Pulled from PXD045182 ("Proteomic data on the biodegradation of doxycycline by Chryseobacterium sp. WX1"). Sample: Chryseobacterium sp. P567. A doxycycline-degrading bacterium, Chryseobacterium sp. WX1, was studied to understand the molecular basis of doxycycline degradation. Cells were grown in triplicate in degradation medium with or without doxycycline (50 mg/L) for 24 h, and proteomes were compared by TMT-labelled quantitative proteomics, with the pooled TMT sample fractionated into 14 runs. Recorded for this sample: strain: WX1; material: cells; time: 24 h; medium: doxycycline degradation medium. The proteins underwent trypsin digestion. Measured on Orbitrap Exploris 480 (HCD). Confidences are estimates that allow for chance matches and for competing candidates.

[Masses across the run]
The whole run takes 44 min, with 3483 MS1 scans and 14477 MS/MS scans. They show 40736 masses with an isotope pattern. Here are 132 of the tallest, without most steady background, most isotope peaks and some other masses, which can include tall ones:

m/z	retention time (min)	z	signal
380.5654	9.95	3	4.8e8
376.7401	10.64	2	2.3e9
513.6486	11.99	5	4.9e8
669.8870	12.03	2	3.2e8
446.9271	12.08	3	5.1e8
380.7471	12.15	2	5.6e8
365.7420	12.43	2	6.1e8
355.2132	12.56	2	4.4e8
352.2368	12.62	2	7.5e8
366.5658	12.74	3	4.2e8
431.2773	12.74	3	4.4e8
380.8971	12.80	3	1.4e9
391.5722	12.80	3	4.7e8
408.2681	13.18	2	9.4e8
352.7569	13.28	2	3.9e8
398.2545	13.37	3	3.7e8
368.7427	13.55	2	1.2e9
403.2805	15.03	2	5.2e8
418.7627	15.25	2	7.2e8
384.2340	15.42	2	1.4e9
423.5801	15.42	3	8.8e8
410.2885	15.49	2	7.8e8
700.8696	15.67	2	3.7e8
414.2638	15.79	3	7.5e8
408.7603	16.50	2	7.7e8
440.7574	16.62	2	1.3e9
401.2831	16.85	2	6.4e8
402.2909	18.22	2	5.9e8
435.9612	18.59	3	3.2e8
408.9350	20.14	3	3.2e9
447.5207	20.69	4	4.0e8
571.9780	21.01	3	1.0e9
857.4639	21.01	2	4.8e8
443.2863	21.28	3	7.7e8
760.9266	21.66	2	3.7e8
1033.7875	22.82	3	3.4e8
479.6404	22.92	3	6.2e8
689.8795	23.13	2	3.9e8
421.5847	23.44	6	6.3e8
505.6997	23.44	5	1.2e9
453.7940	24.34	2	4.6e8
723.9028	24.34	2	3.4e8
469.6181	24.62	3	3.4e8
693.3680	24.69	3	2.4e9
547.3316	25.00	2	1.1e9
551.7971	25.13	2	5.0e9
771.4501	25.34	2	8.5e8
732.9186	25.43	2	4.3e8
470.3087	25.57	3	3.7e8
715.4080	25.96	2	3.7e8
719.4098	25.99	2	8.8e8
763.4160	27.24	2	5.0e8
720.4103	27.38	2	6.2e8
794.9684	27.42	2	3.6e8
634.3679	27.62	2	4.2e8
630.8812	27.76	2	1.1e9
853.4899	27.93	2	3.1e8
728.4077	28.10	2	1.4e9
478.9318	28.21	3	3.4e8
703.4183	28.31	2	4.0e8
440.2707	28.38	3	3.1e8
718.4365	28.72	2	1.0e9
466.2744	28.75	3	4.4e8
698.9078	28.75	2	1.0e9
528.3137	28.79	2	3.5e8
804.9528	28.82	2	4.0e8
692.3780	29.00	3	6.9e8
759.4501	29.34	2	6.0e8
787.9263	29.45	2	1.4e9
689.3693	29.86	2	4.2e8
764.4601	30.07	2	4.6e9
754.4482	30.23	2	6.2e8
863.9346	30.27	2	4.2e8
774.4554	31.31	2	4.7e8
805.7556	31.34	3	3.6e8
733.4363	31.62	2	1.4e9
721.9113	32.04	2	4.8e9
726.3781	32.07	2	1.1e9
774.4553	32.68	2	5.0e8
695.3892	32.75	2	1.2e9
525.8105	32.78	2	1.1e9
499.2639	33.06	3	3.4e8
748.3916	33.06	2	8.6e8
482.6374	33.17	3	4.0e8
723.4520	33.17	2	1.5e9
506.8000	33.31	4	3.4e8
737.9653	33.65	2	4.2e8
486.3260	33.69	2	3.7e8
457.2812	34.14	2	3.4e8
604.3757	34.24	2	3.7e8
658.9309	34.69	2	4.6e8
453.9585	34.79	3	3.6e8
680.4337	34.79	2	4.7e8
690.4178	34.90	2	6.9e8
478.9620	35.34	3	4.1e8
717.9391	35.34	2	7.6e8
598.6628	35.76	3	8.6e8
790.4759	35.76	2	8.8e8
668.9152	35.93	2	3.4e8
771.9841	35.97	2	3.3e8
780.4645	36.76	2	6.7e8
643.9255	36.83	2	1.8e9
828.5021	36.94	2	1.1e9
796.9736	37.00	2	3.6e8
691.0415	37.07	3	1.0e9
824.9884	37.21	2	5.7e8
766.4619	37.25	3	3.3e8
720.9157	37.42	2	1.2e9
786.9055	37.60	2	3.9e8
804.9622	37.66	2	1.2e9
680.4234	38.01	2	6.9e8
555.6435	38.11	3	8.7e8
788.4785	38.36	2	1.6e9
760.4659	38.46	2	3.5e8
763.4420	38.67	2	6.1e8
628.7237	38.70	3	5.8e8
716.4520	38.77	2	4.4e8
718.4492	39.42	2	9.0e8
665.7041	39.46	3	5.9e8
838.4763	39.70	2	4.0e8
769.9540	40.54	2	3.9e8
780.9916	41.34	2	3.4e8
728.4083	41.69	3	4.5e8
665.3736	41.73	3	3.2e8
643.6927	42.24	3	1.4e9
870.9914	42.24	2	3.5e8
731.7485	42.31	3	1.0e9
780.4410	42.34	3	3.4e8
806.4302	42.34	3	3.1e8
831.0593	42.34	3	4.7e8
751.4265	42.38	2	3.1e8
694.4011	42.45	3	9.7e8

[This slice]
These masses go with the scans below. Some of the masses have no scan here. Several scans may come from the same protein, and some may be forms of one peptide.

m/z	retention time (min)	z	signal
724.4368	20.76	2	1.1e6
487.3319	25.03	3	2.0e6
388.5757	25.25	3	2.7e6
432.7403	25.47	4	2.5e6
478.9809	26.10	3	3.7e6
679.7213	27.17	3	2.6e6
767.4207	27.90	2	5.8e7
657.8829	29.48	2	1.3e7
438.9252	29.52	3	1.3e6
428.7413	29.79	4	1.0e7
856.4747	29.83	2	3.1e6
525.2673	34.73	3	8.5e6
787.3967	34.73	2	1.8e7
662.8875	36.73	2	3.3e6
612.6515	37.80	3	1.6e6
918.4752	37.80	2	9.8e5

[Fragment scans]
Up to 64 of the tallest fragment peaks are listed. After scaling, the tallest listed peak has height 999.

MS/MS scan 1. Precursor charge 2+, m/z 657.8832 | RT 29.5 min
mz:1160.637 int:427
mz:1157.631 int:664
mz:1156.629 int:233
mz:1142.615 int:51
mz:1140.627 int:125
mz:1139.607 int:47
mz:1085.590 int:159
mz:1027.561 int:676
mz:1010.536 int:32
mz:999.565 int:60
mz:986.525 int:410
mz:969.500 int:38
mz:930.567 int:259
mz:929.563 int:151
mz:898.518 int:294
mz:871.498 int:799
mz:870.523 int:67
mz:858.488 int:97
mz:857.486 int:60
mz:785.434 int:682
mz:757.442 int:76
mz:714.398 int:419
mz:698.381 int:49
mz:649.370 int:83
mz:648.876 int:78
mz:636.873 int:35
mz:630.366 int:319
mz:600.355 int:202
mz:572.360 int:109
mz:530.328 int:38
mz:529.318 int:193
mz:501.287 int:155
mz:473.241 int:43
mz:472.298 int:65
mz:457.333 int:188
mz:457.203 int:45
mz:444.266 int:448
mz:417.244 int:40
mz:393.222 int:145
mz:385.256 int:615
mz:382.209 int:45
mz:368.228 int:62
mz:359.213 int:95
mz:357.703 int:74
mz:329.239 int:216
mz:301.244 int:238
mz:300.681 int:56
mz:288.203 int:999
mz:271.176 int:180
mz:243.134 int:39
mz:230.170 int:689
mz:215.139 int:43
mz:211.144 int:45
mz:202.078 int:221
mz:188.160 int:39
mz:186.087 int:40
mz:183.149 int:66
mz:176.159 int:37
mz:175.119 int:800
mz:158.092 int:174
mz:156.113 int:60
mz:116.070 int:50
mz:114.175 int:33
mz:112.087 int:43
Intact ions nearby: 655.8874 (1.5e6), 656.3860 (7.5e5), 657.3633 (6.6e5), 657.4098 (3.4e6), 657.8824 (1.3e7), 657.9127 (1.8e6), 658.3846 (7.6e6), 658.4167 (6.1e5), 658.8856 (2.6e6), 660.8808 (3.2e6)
Peak assignments:
- 175.119: y1
- 288.203: y2
- 417.244: y3
- 530.328: y4
- 871.498: y8
- 986.525: y9
- 329.239: b1
- 444.266: b2
- 501.287: b3
- 600.355: b4
- 714.398: b5
- 785.434: b6
- 898.518: b7
- 1027.561: b8
- 158.092: y1-NH3
- 271.176: y2-NH3
- 698.381: y6-NH3
- 969.500: y9-NH3
- 1010.536: b8-NH3
- 301.244: a1
- 572.360: a4
- 757.442: a6
- 870.523: a7
- 999.565: a8
- 648.876: precursor-H2O^2
- 649.370: precursor-NH3^2
- 186.087: internal-NA
- 215.139: internal-IE-CO
- 243.134: internal-IE
- 112.087: imm R-NH3
- 230.170: cleaved tag
Rank 1: (+229.16)-VN(+0.98)GVNAIEIR
Probability correct: 0.99
Protein: DNA gyrase subunit A (gyrA, A0A411DIH4, Chryseobacterium indologenes)

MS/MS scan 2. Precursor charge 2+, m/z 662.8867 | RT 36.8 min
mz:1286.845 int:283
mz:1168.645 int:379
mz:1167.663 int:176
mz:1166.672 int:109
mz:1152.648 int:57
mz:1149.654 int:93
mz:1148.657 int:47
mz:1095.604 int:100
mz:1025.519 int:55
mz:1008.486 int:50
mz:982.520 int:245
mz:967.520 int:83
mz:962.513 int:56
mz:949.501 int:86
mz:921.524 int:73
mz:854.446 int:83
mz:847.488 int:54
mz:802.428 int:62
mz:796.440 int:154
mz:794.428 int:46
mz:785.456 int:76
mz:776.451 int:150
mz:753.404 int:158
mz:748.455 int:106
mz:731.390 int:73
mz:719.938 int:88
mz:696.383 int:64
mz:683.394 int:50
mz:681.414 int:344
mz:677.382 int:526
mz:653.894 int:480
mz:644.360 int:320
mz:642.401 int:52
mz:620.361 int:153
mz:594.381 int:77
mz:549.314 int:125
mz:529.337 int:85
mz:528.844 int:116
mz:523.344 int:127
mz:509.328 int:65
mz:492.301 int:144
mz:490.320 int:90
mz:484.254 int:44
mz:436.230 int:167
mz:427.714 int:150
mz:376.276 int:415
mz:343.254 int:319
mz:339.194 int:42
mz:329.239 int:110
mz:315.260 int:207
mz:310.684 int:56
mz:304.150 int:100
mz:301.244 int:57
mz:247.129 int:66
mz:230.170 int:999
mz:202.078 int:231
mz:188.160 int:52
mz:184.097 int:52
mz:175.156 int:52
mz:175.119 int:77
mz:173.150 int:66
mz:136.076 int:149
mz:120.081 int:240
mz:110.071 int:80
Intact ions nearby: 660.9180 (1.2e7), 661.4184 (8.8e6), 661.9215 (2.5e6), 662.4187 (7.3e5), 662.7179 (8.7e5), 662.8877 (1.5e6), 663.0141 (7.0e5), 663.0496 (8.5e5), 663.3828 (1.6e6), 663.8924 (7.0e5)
Peak assignments:
- 376.276: y1
- 523.344: y2
- 594.381: y3
- 681.414: y4
- 796.440: y5
- 982.520: y6
- 343.254: b1
- 529.337: b2
- 644.360: b3
- 731.390: b4
- 802.428: b5
- 949.501: b6
- 315.260: a1
- 120.081: imm F
- 230.170: cleaved tag
Rank 1: (+229.16)-LWN(+0.98)SAFK(+229.16)
Probability correct: 0.99
Protein: Cytochrome C (EG352_11855, A0AAD0YVY3, Chryseobacterium indologenes)

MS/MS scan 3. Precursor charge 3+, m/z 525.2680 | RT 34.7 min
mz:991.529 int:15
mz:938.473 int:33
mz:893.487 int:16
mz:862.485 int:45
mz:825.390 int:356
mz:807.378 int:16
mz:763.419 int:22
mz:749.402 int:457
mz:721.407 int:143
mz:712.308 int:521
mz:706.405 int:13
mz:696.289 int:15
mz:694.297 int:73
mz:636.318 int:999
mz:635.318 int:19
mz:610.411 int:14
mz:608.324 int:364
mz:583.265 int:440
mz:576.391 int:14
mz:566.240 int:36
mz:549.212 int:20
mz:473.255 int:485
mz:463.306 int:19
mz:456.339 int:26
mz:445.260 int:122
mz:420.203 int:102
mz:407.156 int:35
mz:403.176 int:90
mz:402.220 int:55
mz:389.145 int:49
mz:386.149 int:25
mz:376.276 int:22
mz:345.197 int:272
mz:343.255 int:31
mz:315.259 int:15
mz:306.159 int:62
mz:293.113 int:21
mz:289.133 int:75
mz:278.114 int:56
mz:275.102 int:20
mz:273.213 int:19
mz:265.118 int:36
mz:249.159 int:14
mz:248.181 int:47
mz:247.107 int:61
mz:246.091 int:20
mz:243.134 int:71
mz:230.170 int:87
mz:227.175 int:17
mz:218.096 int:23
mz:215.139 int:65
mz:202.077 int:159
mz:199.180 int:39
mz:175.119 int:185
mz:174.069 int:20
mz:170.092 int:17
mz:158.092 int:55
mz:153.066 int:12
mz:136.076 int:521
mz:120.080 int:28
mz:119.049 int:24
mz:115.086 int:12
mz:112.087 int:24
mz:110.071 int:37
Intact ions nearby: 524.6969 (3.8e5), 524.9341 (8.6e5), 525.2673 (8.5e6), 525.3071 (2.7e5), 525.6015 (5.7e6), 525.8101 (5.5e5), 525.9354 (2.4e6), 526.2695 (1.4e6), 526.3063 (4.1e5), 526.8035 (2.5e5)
Peak assignments:
- 175.119: y1
- 306.159: y2
- 420.203: y3
- 583.265: y4
- 712.308: y5
- 825.390: y6
- 938.473: y7
- 345.197: b1
- 402.220: b2
- 473.255: b3
- 636.318: b4
- 749.402: b5
- 862.485: b6
- 991.529: b7
- 158.092: y1-NH3
- 289.133: y2-NH3
- 403.176: y3-NH3
- 566.240: y4-NH3
- 694.297: y5-H2O
- 807.378: y6-H2O
- 445.260: a3
- 608.324: a4
- 721.407: a5
- 199.180: internal-LL-CO
- 215.139: internal-LE-CO
- 218.096: internal-NM-CO
- 227.175: internal-LL
- 243.134: internal-LE
- 246.091: internal-NM
- 265.118: internal-EY-CO
- 275.102: internal-EY-H2O
- 278.114: internal-YN
- 293.113: internal-EY
- 389.145: internal-EYN-H2O
- 407.156: internal-EYN
- 112.087: imm R-NH3
- 136.076: imm Y
- 230.170: cleaved tag
Rank 1: (+229.16)-N(+0.98)GAYLLEYNMR
Probability correct: 0.99
Protein: Phosphoribosylamine--glycine ligase (purD, A0A411DLZ5, Chryseobacterium indologenes)

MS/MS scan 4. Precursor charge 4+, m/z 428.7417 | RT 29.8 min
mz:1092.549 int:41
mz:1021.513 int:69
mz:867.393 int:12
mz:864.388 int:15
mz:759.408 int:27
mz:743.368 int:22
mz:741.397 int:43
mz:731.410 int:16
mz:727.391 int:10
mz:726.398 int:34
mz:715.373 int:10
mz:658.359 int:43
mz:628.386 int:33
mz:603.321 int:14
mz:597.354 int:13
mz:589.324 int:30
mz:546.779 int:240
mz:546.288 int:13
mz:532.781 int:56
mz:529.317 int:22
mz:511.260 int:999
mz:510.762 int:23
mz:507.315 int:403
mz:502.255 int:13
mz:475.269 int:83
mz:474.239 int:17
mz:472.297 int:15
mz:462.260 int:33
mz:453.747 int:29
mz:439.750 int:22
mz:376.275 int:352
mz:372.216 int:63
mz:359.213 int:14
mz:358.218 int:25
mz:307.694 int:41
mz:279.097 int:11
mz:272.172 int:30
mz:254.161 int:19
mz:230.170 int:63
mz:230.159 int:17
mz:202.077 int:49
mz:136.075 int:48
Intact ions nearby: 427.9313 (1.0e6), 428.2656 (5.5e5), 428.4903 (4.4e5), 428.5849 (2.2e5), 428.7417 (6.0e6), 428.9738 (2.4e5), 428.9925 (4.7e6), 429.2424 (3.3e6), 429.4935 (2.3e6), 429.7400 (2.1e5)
Peak assignments:
- 376.275: y1
- 507.315: y2
- 254.161: y2^2
- 307.694: b3^2
- 372.216: b4^2
- 453.747: b5^2
- 1021.513: b6
- 511.260: b6^2
- 1092.549: b7
- 546.779: b7^2
- 603.321: b8^2
- 597.354: b3-NH3
- 726.398: b4-NH3
- 502.255: b6-H2O^2
- 279.097: internal-YD
- 136.075: imm Y
- 230.170: cleaved tag
Rank 1: (+229.16)-IRDEYDAIMK(+229.16)
Probability correct: 0.99
Protein: DNA gyrase subunit A (gyrA, A0A411DIH4, Chryseobacterium indologenes)

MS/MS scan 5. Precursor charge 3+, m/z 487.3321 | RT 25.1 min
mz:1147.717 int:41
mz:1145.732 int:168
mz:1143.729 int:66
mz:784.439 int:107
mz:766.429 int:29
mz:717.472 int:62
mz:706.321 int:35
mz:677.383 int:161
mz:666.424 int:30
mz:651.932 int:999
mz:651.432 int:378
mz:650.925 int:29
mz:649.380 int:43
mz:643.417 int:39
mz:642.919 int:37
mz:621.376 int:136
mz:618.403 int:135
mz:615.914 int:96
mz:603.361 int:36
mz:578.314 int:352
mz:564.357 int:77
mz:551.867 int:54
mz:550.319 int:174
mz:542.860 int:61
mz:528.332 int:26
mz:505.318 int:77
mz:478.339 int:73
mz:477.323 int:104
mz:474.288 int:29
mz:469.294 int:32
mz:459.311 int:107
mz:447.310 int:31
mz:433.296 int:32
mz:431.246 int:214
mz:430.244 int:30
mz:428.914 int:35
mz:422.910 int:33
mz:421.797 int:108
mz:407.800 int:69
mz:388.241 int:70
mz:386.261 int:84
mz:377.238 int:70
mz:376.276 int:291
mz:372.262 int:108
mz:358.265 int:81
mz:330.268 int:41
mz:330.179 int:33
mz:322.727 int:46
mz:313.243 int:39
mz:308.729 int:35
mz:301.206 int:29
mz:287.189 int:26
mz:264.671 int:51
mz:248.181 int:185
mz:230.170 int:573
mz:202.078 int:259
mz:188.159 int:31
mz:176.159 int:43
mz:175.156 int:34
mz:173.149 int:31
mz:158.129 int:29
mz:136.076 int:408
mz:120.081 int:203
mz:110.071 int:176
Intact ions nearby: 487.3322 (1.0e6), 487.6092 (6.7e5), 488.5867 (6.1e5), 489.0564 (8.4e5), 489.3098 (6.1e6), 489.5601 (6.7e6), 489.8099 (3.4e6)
Peak assignments:
- 376.276: y1
- 505.318: y2
- 618.403: y3
- 717.472: y4
- 287.189: b1
- 322.727: b2^2
- 372.262: b3^2
- 421.797: b4^2
- 478.339: b5^2
- 542.860: b6^2
- 358.265: y1-H2O
- 230.170: cleaved tag
Rank 1: (+229.16)-GK(+229.16)VVLEK(+229.16)
Probability correct: 0.90
Protein: Large ribosomal subunit protein bL32 (rpmF, A0A0N1KR88, Chryseobacterium indologenes)

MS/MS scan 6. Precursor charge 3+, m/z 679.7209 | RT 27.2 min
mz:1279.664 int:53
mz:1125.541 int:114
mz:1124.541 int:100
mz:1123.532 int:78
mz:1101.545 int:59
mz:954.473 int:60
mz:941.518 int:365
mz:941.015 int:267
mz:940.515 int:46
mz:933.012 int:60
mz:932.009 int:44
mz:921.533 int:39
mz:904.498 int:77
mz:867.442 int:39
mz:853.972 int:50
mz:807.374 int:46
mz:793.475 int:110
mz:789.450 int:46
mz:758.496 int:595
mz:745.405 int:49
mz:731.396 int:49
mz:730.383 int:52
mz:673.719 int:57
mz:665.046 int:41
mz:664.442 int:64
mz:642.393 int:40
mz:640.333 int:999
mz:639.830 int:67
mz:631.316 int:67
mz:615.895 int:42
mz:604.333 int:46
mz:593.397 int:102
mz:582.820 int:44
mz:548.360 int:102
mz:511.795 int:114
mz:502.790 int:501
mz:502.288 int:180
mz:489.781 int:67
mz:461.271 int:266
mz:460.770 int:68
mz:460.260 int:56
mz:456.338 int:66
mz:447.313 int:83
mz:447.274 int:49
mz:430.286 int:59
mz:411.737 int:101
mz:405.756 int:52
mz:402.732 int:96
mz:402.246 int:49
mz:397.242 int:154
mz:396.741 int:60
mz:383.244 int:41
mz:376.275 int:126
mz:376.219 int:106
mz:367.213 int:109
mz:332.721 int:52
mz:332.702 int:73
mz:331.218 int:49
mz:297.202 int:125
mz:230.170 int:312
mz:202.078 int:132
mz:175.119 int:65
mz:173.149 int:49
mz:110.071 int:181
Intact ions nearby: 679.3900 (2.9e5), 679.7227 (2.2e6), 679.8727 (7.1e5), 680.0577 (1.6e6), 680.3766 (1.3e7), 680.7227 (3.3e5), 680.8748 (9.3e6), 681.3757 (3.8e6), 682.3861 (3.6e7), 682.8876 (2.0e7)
Peak assignments:
- 376.275: y1
- 447.313: y2
- 548.360: y3
- 758.496: y5
- 615.895: y7^2
- 789.450: y10^2
- 853.972: y11^2
- 331.218: b1
- 460.260: b2
- 807.374: b5
- 582.820: b6^2
- 1279.664: b7
- 640.333: b7^2
- 745.405: b9^2
- 430.286: y2-NH3
- 673.719: precursor-H2O^3
- 230.170: cleaved tag
Rank 1: (+229.16)-TEM(+15.99)AQ(+0.98)K(+229.16)DPLTAK(+229.16)
Probability correct: 0.98
Protein: Serine protease (EU348_13895, A0A411DPC0, Chryseobacterium indologenes)

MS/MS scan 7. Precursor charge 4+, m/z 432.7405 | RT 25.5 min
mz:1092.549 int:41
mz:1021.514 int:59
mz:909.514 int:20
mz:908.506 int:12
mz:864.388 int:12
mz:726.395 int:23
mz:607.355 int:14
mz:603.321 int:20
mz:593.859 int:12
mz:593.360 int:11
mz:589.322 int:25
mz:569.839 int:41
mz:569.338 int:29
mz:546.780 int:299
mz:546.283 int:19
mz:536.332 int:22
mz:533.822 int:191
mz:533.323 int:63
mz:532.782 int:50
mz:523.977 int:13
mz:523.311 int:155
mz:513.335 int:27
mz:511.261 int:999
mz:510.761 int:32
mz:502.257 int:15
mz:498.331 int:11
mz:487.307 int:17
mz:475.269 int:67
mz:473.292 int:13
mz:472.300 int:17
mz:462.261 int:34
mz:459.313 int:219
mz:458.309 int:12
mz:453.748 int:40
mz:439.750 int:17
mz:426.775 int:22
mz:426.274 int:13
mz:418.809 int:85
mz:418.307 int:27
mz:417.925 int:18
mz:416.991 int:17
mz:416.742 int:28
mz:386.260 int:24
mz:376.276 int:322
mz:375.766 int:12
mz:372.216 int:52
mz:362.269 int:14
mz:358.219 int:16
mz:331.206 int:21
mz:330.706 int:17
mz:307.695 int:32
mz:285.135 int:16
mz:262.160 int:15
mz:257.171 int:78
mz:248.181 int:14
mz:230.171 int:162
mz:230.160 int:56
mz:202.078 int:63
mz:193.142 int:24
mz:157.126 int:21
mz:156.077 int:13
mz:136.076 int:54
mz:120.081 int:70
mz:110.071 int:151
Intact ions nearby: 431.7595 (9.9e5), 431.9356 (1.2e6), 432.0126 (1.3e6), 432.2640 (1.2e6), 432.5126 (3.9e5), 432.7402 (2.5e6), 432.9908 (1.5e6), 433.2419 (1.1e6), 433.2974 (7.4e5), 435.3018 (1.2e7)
Against scan 4, the neutral mass is about 16.00 Da heavier. Shared peaks include scan 4's b4^2, b5^2, b6, b6^2, b7, b7^2, b8^2 and y1. Shifted by that mass, divided by the ion's charge: scan 4's y2 to 523.311, y2^2 to 262.160.
Peak assignments:
- 376.276: y1
- 523.311: y2
- 262.160: y2^2
- 307.695: b3^2
- 372.216: b4^2
- 453.748: b5^2
- 1021.514: b6
- 511.261: b6^2
- 1092.549: b7
- 546.780: b7^2
- 603.321: b8^2
- 459.313: y2-CH4SO
- 230.160: y2-CH4SO^2
- 726.395: b4-NH3
- 502.257: b6-H2O^2
- 416.742: precursor-CH4SO^4
- 136.076: imm Y
- 230.171: cleaved tag
- 416.991: precursor-CH4SO^4 isotope
Rank 1: (+229.16)-IRDEYDAIM(+15.99)K(+229.16)
Probability correct: 0.99
Protein: DNA gyrase subunit A (gyrA, A0A411DIH4, Chryseobacterium indologenes)

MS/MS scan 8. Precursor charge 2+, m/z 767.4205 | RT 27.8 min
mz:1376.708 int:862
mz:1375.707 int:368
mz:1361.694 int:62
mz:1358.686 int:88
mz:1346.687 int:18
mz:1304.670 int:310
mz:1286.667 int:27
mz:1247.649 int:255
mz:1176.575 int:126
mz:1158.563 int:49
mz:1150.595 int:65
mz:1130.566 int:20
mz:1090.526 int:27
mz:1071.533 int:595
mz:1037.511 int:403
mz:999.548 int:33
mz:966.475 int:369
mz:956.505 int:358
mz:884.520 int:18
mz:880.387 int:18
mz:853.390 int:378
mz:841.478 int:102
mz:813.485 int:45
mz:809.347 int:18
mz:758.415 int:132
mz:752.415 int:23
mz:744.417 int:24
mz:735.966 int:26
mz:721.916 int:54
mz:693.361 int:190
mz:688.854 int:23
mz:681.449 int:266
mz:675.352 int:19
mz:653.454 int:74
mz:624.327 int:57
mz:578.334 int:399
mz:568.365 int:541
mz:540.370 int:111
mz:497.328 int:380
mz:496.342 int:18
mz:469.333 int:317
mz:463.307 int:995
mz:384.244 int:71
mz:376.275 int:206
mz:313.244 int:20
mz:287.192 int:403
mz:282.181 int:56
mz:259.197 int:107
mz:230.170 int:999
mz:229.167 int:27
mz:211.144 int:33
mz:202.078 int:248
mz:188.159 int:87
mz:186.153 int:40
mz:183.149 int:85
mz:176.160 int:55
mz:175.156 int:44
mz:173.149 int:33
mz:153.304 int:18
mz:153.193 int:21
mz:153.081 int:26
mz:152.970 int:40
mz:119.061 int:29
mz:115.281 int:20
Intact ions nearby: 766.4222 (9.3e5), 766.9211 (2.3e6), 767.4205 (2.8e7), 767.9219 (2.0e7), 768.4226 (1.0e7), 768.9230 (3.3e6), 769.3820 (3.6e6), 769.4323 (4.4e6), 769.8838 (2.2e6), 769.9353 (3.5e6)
Peak assignments:
- 376.275: y1
- 463.307: y2
- 578.334: y3
- 693.361: y4
- 853.390: y5
- 966.475: y6
- 1037.511: y7
- 1150.595: y8
- 1247.649: y9
- 624.327: y9^2
- 287.192: b1
- 384.244: b2
- 497.328: b3
- 568.365: b4
- 681.449: b5
- 841.478: b6
- 956.505: b7
- 1071.533: b8
- 1158.563: b9
- 675.352: y4-H2O
- 259.197: a1
- 469.333: a3
- 540.370: a4
- 653.454: a5
- 813.485: a6
- 1130.566: a9
- 758.415: precursor-H2O^2
- 183.149: internal-PI-CO
- 211.144: internal-PI
- 282.181: internal-PIA
- 230.170: cleaved tag
Rank 1: (+229.16)-GPIALC(+57.02)DDSK(+229.16)
Probability correct: 0.99
Protein: Glucose-1-phosphate thymidylyltransferase (EU348_01515, A0A411DTS6, Chryseobacterium indologenes)

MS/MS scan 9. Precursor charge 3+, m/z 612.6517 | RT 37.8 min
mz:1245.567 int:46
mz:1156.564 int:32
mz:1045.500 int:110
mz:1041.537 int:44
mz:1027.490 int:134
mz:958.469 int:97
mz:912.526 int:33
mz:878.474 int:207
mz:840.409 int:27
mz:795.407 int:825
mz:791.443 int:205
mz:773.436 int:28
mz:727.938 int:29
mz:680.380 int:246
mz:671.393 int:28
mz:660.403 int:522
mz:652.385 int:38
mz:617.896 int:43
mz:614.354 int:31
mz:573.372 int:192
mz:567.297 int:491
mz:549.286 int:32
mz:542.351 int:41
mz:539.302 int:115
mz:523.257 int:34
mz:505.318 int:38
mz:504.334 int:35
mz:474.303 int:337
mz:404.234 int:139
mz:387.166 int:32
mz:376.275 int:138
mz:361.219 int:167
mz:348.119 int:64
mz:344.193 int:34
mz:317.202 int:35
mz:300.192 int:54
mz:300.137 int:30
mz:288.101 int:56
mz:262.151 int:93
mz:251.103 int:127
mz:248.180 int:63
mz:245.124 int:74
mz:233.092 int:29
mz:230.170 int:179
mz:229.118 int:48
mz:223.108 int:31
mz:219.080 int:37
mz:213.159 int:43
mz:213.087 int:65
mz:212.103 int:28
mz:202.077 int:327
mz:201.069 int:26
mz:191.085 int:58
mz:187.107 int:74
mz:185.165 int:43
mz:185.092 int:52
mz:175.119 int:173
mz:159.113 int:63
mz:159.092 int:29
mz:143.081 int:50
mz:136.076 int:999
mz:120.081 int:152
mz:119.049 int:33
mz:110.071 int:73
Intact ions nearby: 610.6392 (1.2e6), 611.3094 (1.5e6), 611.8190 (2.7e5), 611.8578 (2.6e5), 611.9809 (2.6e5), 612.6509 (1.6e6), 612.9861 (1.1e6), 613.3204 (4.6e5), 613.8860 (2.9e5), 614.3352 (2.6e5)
Peak assignments:
- 175.119: y1
- 262.151: y2
- 361.219: y3
- 474.303: y4
- 573.372: y5
- 660.403: y6
- 791.443: y7
- 878.474: y8
- 1041.537: y9
- 1156.564: y10
- 317.202: b1
- 404.234: b2
- 567.297: b3
- 680.380: b4
- 795.407: b5
- 958.469: b6
- 1045.500: b7
- 245.124: y2-NH3
- 344.193: y3-NH3
- 773.436: y7-H2O
- 549.286: b3-H2O
- 1027.490: b7-H2O
- 1245.567: b9-H2O
- 539.302: a3
- 652.385: a4
- 159.113: internal-SV-CO
- 185.165: internal-VI-CO
- 187.107: internal-SV
- 191.085: internal-SM-CO
- 201.069: internal-SM-H2O
- 213.159: internal-VI
- 219.080: internal-SM
- 223.108: internal-SY-CO
- 229.118: internal-ID
- 233.092: internal-SY-H2O
- 251.103: internal-SY
- 300.192: internal-SVI
- 136.076: imm Y
- 230.170: cleaved tag
Rank 1: (+229.16)-SSYIDYSMSVIVSR
Probability correct: 0.99
Protein: DNA gyrase subunit A (gyrA, A0A411DIH4, Chryseobacterium indologenes)

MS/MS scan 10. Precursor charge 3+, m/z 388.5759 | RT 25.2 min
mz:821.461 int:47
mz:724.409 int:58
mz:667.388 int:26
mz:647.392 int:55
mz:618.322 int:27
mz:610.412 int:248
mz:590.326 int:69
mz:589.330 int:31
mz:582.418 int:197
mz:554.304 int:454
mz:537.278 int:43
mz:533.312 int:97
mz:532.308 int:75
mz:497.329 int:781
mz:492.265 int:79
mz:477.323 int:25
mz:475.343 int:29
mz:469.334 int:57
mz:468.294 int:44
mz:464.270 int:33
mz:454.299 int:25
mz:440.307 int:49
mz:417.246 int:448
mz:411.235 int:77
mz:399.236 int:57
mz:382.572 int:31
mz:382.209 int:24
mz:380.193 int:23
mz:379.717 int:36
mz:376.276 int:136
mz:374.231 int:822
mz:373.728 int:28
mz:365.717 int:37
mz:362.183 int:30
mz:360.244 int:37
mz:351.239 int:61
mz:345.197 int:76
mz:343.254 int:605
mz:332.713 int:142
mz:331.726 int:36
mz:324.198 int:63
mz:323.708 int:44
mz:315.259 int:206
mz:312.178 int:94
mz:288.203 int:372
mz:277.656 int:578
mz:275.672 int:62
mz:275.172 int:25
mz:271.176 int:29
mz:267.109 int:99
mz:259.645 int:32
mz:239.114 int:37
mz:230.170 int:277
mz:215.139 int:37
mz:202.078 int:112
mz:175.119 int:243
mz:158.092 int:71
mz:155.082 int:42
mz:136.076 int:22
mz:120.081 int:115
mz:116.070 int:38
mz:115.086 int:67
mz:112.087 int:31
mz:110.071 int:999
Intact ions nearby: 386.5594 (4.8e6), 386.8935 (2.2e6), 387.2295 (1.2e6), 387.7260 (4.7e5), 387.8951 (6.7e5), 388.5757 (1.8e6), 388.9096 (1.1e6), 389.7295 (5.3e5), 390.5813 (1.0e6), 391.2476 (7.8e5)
Peak assignments:
- 175.119: y1
- 288.203: y2
- 417.246: y3
- 554.304: y4
- 277.656: y4^2
- 667.388: y5
- 724.409: y6
- 821.461: y7
- 411.235: y7^2
- 343.254: b1
- 440.307: b2
- 497.329: b3
- 610.412: b4
- 158.092: y1-NH3
- 271.176: y2-NH3
- 399.236: y3-H2O
- 537.278: y4-NH3
- 315.259: a1
- 469.334: a3
- 582.418: a4
- 382.572: precursor-H2O^3
- 155.082: internal-PG
- 239.114: internal-HE-CO
- 267.109: internal-HE
- 362.183: internal-IHE-H2O
- 380.193: internal-IHE
- 110.071: imm H
- 112.087: imm R-NH3
- 230.170: cleaved tag
Rank 1: (+229.16)-IPGIHEIR
Probability correct: 0.99
Protein: DNA gyrase subunit A (gyrA, A0A411DIH4, Chryseobacterium indologenes)

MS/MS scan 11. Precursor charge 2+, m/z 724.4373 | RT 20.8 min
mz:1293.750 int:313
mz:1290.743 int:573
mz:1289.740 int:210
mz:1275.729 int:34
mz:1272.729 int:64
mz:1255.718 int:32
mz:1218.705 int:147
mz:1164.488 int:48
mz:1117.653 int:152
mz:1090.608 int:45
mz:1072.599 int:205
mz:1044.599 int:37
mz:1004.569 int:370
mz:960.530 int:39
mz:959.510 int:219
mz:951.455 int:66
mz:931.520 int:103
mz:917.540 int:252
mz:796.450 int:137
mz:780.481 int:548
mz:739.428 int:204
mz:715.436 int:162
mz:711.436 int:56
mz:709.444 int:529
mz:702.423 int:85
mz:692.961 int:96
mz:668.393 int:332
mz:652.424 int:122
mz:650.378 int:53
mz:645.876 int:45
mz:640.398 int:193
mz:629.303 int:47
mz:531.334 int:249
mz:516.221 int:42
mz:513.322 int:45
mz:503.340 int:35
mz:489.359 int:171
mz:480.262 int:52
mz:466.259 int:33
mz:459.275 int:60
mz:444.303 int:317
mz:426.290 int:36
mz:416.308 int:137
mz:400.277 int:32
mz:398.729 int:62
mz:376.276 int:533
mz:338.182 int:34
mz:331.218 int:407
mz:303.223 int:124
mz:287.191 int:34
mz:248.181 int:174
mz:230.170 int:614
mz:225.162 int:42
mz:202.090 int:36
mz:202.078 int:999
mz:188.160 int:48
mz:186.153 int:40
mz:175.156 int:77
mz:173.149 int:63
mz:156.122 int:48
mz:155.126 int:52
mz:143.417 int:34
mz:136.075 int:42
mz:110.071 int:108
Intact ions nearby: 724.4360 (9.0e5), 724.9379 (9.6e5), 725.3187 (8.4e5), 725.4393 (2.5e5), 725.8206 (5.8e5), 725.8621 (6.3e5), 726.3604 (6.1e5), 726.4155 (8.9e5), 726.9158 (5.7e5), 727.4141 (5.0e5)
Peak assignments:
- 376.276: y1
- 489.359: y2
- 652.424: y3
- 709.444: y4
- 780.481: y5
- 917.540: y6
- 459.275: y6^2
- 1004.569: y7
- 1117.653: y8
- 331.218: b1
- 444.303: b2
- 531.334: b3
- 668.393: b4
- 739.428: b5
- 796.450: b6
- 398.729: b6^2
- 959.510: b7
- 480.262: b7^2
- 1072.599: b8
- 426.290: b2-H2O
- 513.322: b3-H2O
- 650.378: b4-H2O
- 303.223: a1
- 416.308: a2
- 503.340: a3
- 640.398: a4
- 711.436: a5
- 931.520: a7
- 1044.599: a8
- 715.436: precursor-H2O^2
- 338.182: internal-ISH
- 110.071: imm H
- 136.075: imm Y
- 230.170: cleaved tag
Rank 1: (+229.16)-TISHAGYIK(+229.16)
Probability correct: 0.99
Protein: DNA gyrase subunit A (gyrA, A0A411DIH4, Chryseobacterium indologenes)

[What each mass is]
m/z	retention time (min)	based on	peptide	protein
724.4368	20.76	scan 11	(+229.16)-TISHAGYIK(+229.16)	gyrA
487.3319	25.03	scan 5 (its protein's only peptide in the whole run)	(+229.16)-GK(+229.16)VVLEK(+229.16)	rpmF (rests on one peptide)
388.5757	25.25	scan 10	(+229.16)-IPGIHEIR	gyrA
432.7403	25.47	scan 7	(+229.16)-IRDEYDAIM(+15.99)K(+229.16)	gyrA
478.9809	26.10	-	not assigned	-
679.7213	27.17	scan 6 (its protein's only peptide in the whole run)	(+229.16)-TEM(+15.99)AQ(+0.98)K(+229.16)DPLTAK(+229.16)	Serine protease (A0A411DPC0) (rests on one peptide)
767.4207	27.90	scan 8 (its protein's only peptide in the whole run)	(+229.16)-GPIALC(+57.02)DDSK(+229.16)	Glucose-1-phosphate thymidylyltransferase (A0A411DTS6) (rests on one peptide)
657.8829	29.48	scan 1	(+229.16)-VN(+0.98)GVNAIEIR	gyrA
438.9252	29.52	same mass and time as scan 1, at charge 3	(+229.16)-VN(+0.98)GVNAIEIR	gyrA
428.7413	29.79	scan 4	(+229.16)-IRDEYDAIMK(+229.16)	gyrA
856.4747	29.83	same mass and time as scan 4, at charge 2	(+229.16)-IRDEYDAIMK(+229.16)	gyrA
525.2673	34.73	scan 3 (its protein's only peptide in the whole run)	(+229.16)-N(+0.98)GAYLLEYNMR	purD (rests on one peptide)
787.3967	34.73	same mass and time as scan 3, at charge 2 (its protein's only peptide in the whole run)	(+229.16)-N(+0.98)GAYLLEYNMR	purD (rests on one peptide)
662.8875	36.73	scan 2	(+229.16)-LWN(+0.98)SAFK(+229.16)	Cytochrome C (A0AAD0YVY3)
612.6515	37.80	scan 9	(+229.16)-SSYIDYSMSVIVSR	gyrA
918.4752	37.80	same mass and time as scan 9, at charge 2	(+229.16)-SSYIDYSMSVIVSR	gyrA

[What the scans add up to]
- Scans 1, 4, 7, 9, 10 and 11: 5 peptides of DNA gyrase subunit A (gyrA, A0A411DIH4, Chryseobacterium indologenes). These scans cover residues 19-32, 284-291, 441-450, 509-517 and 640-649 of its 864 residues.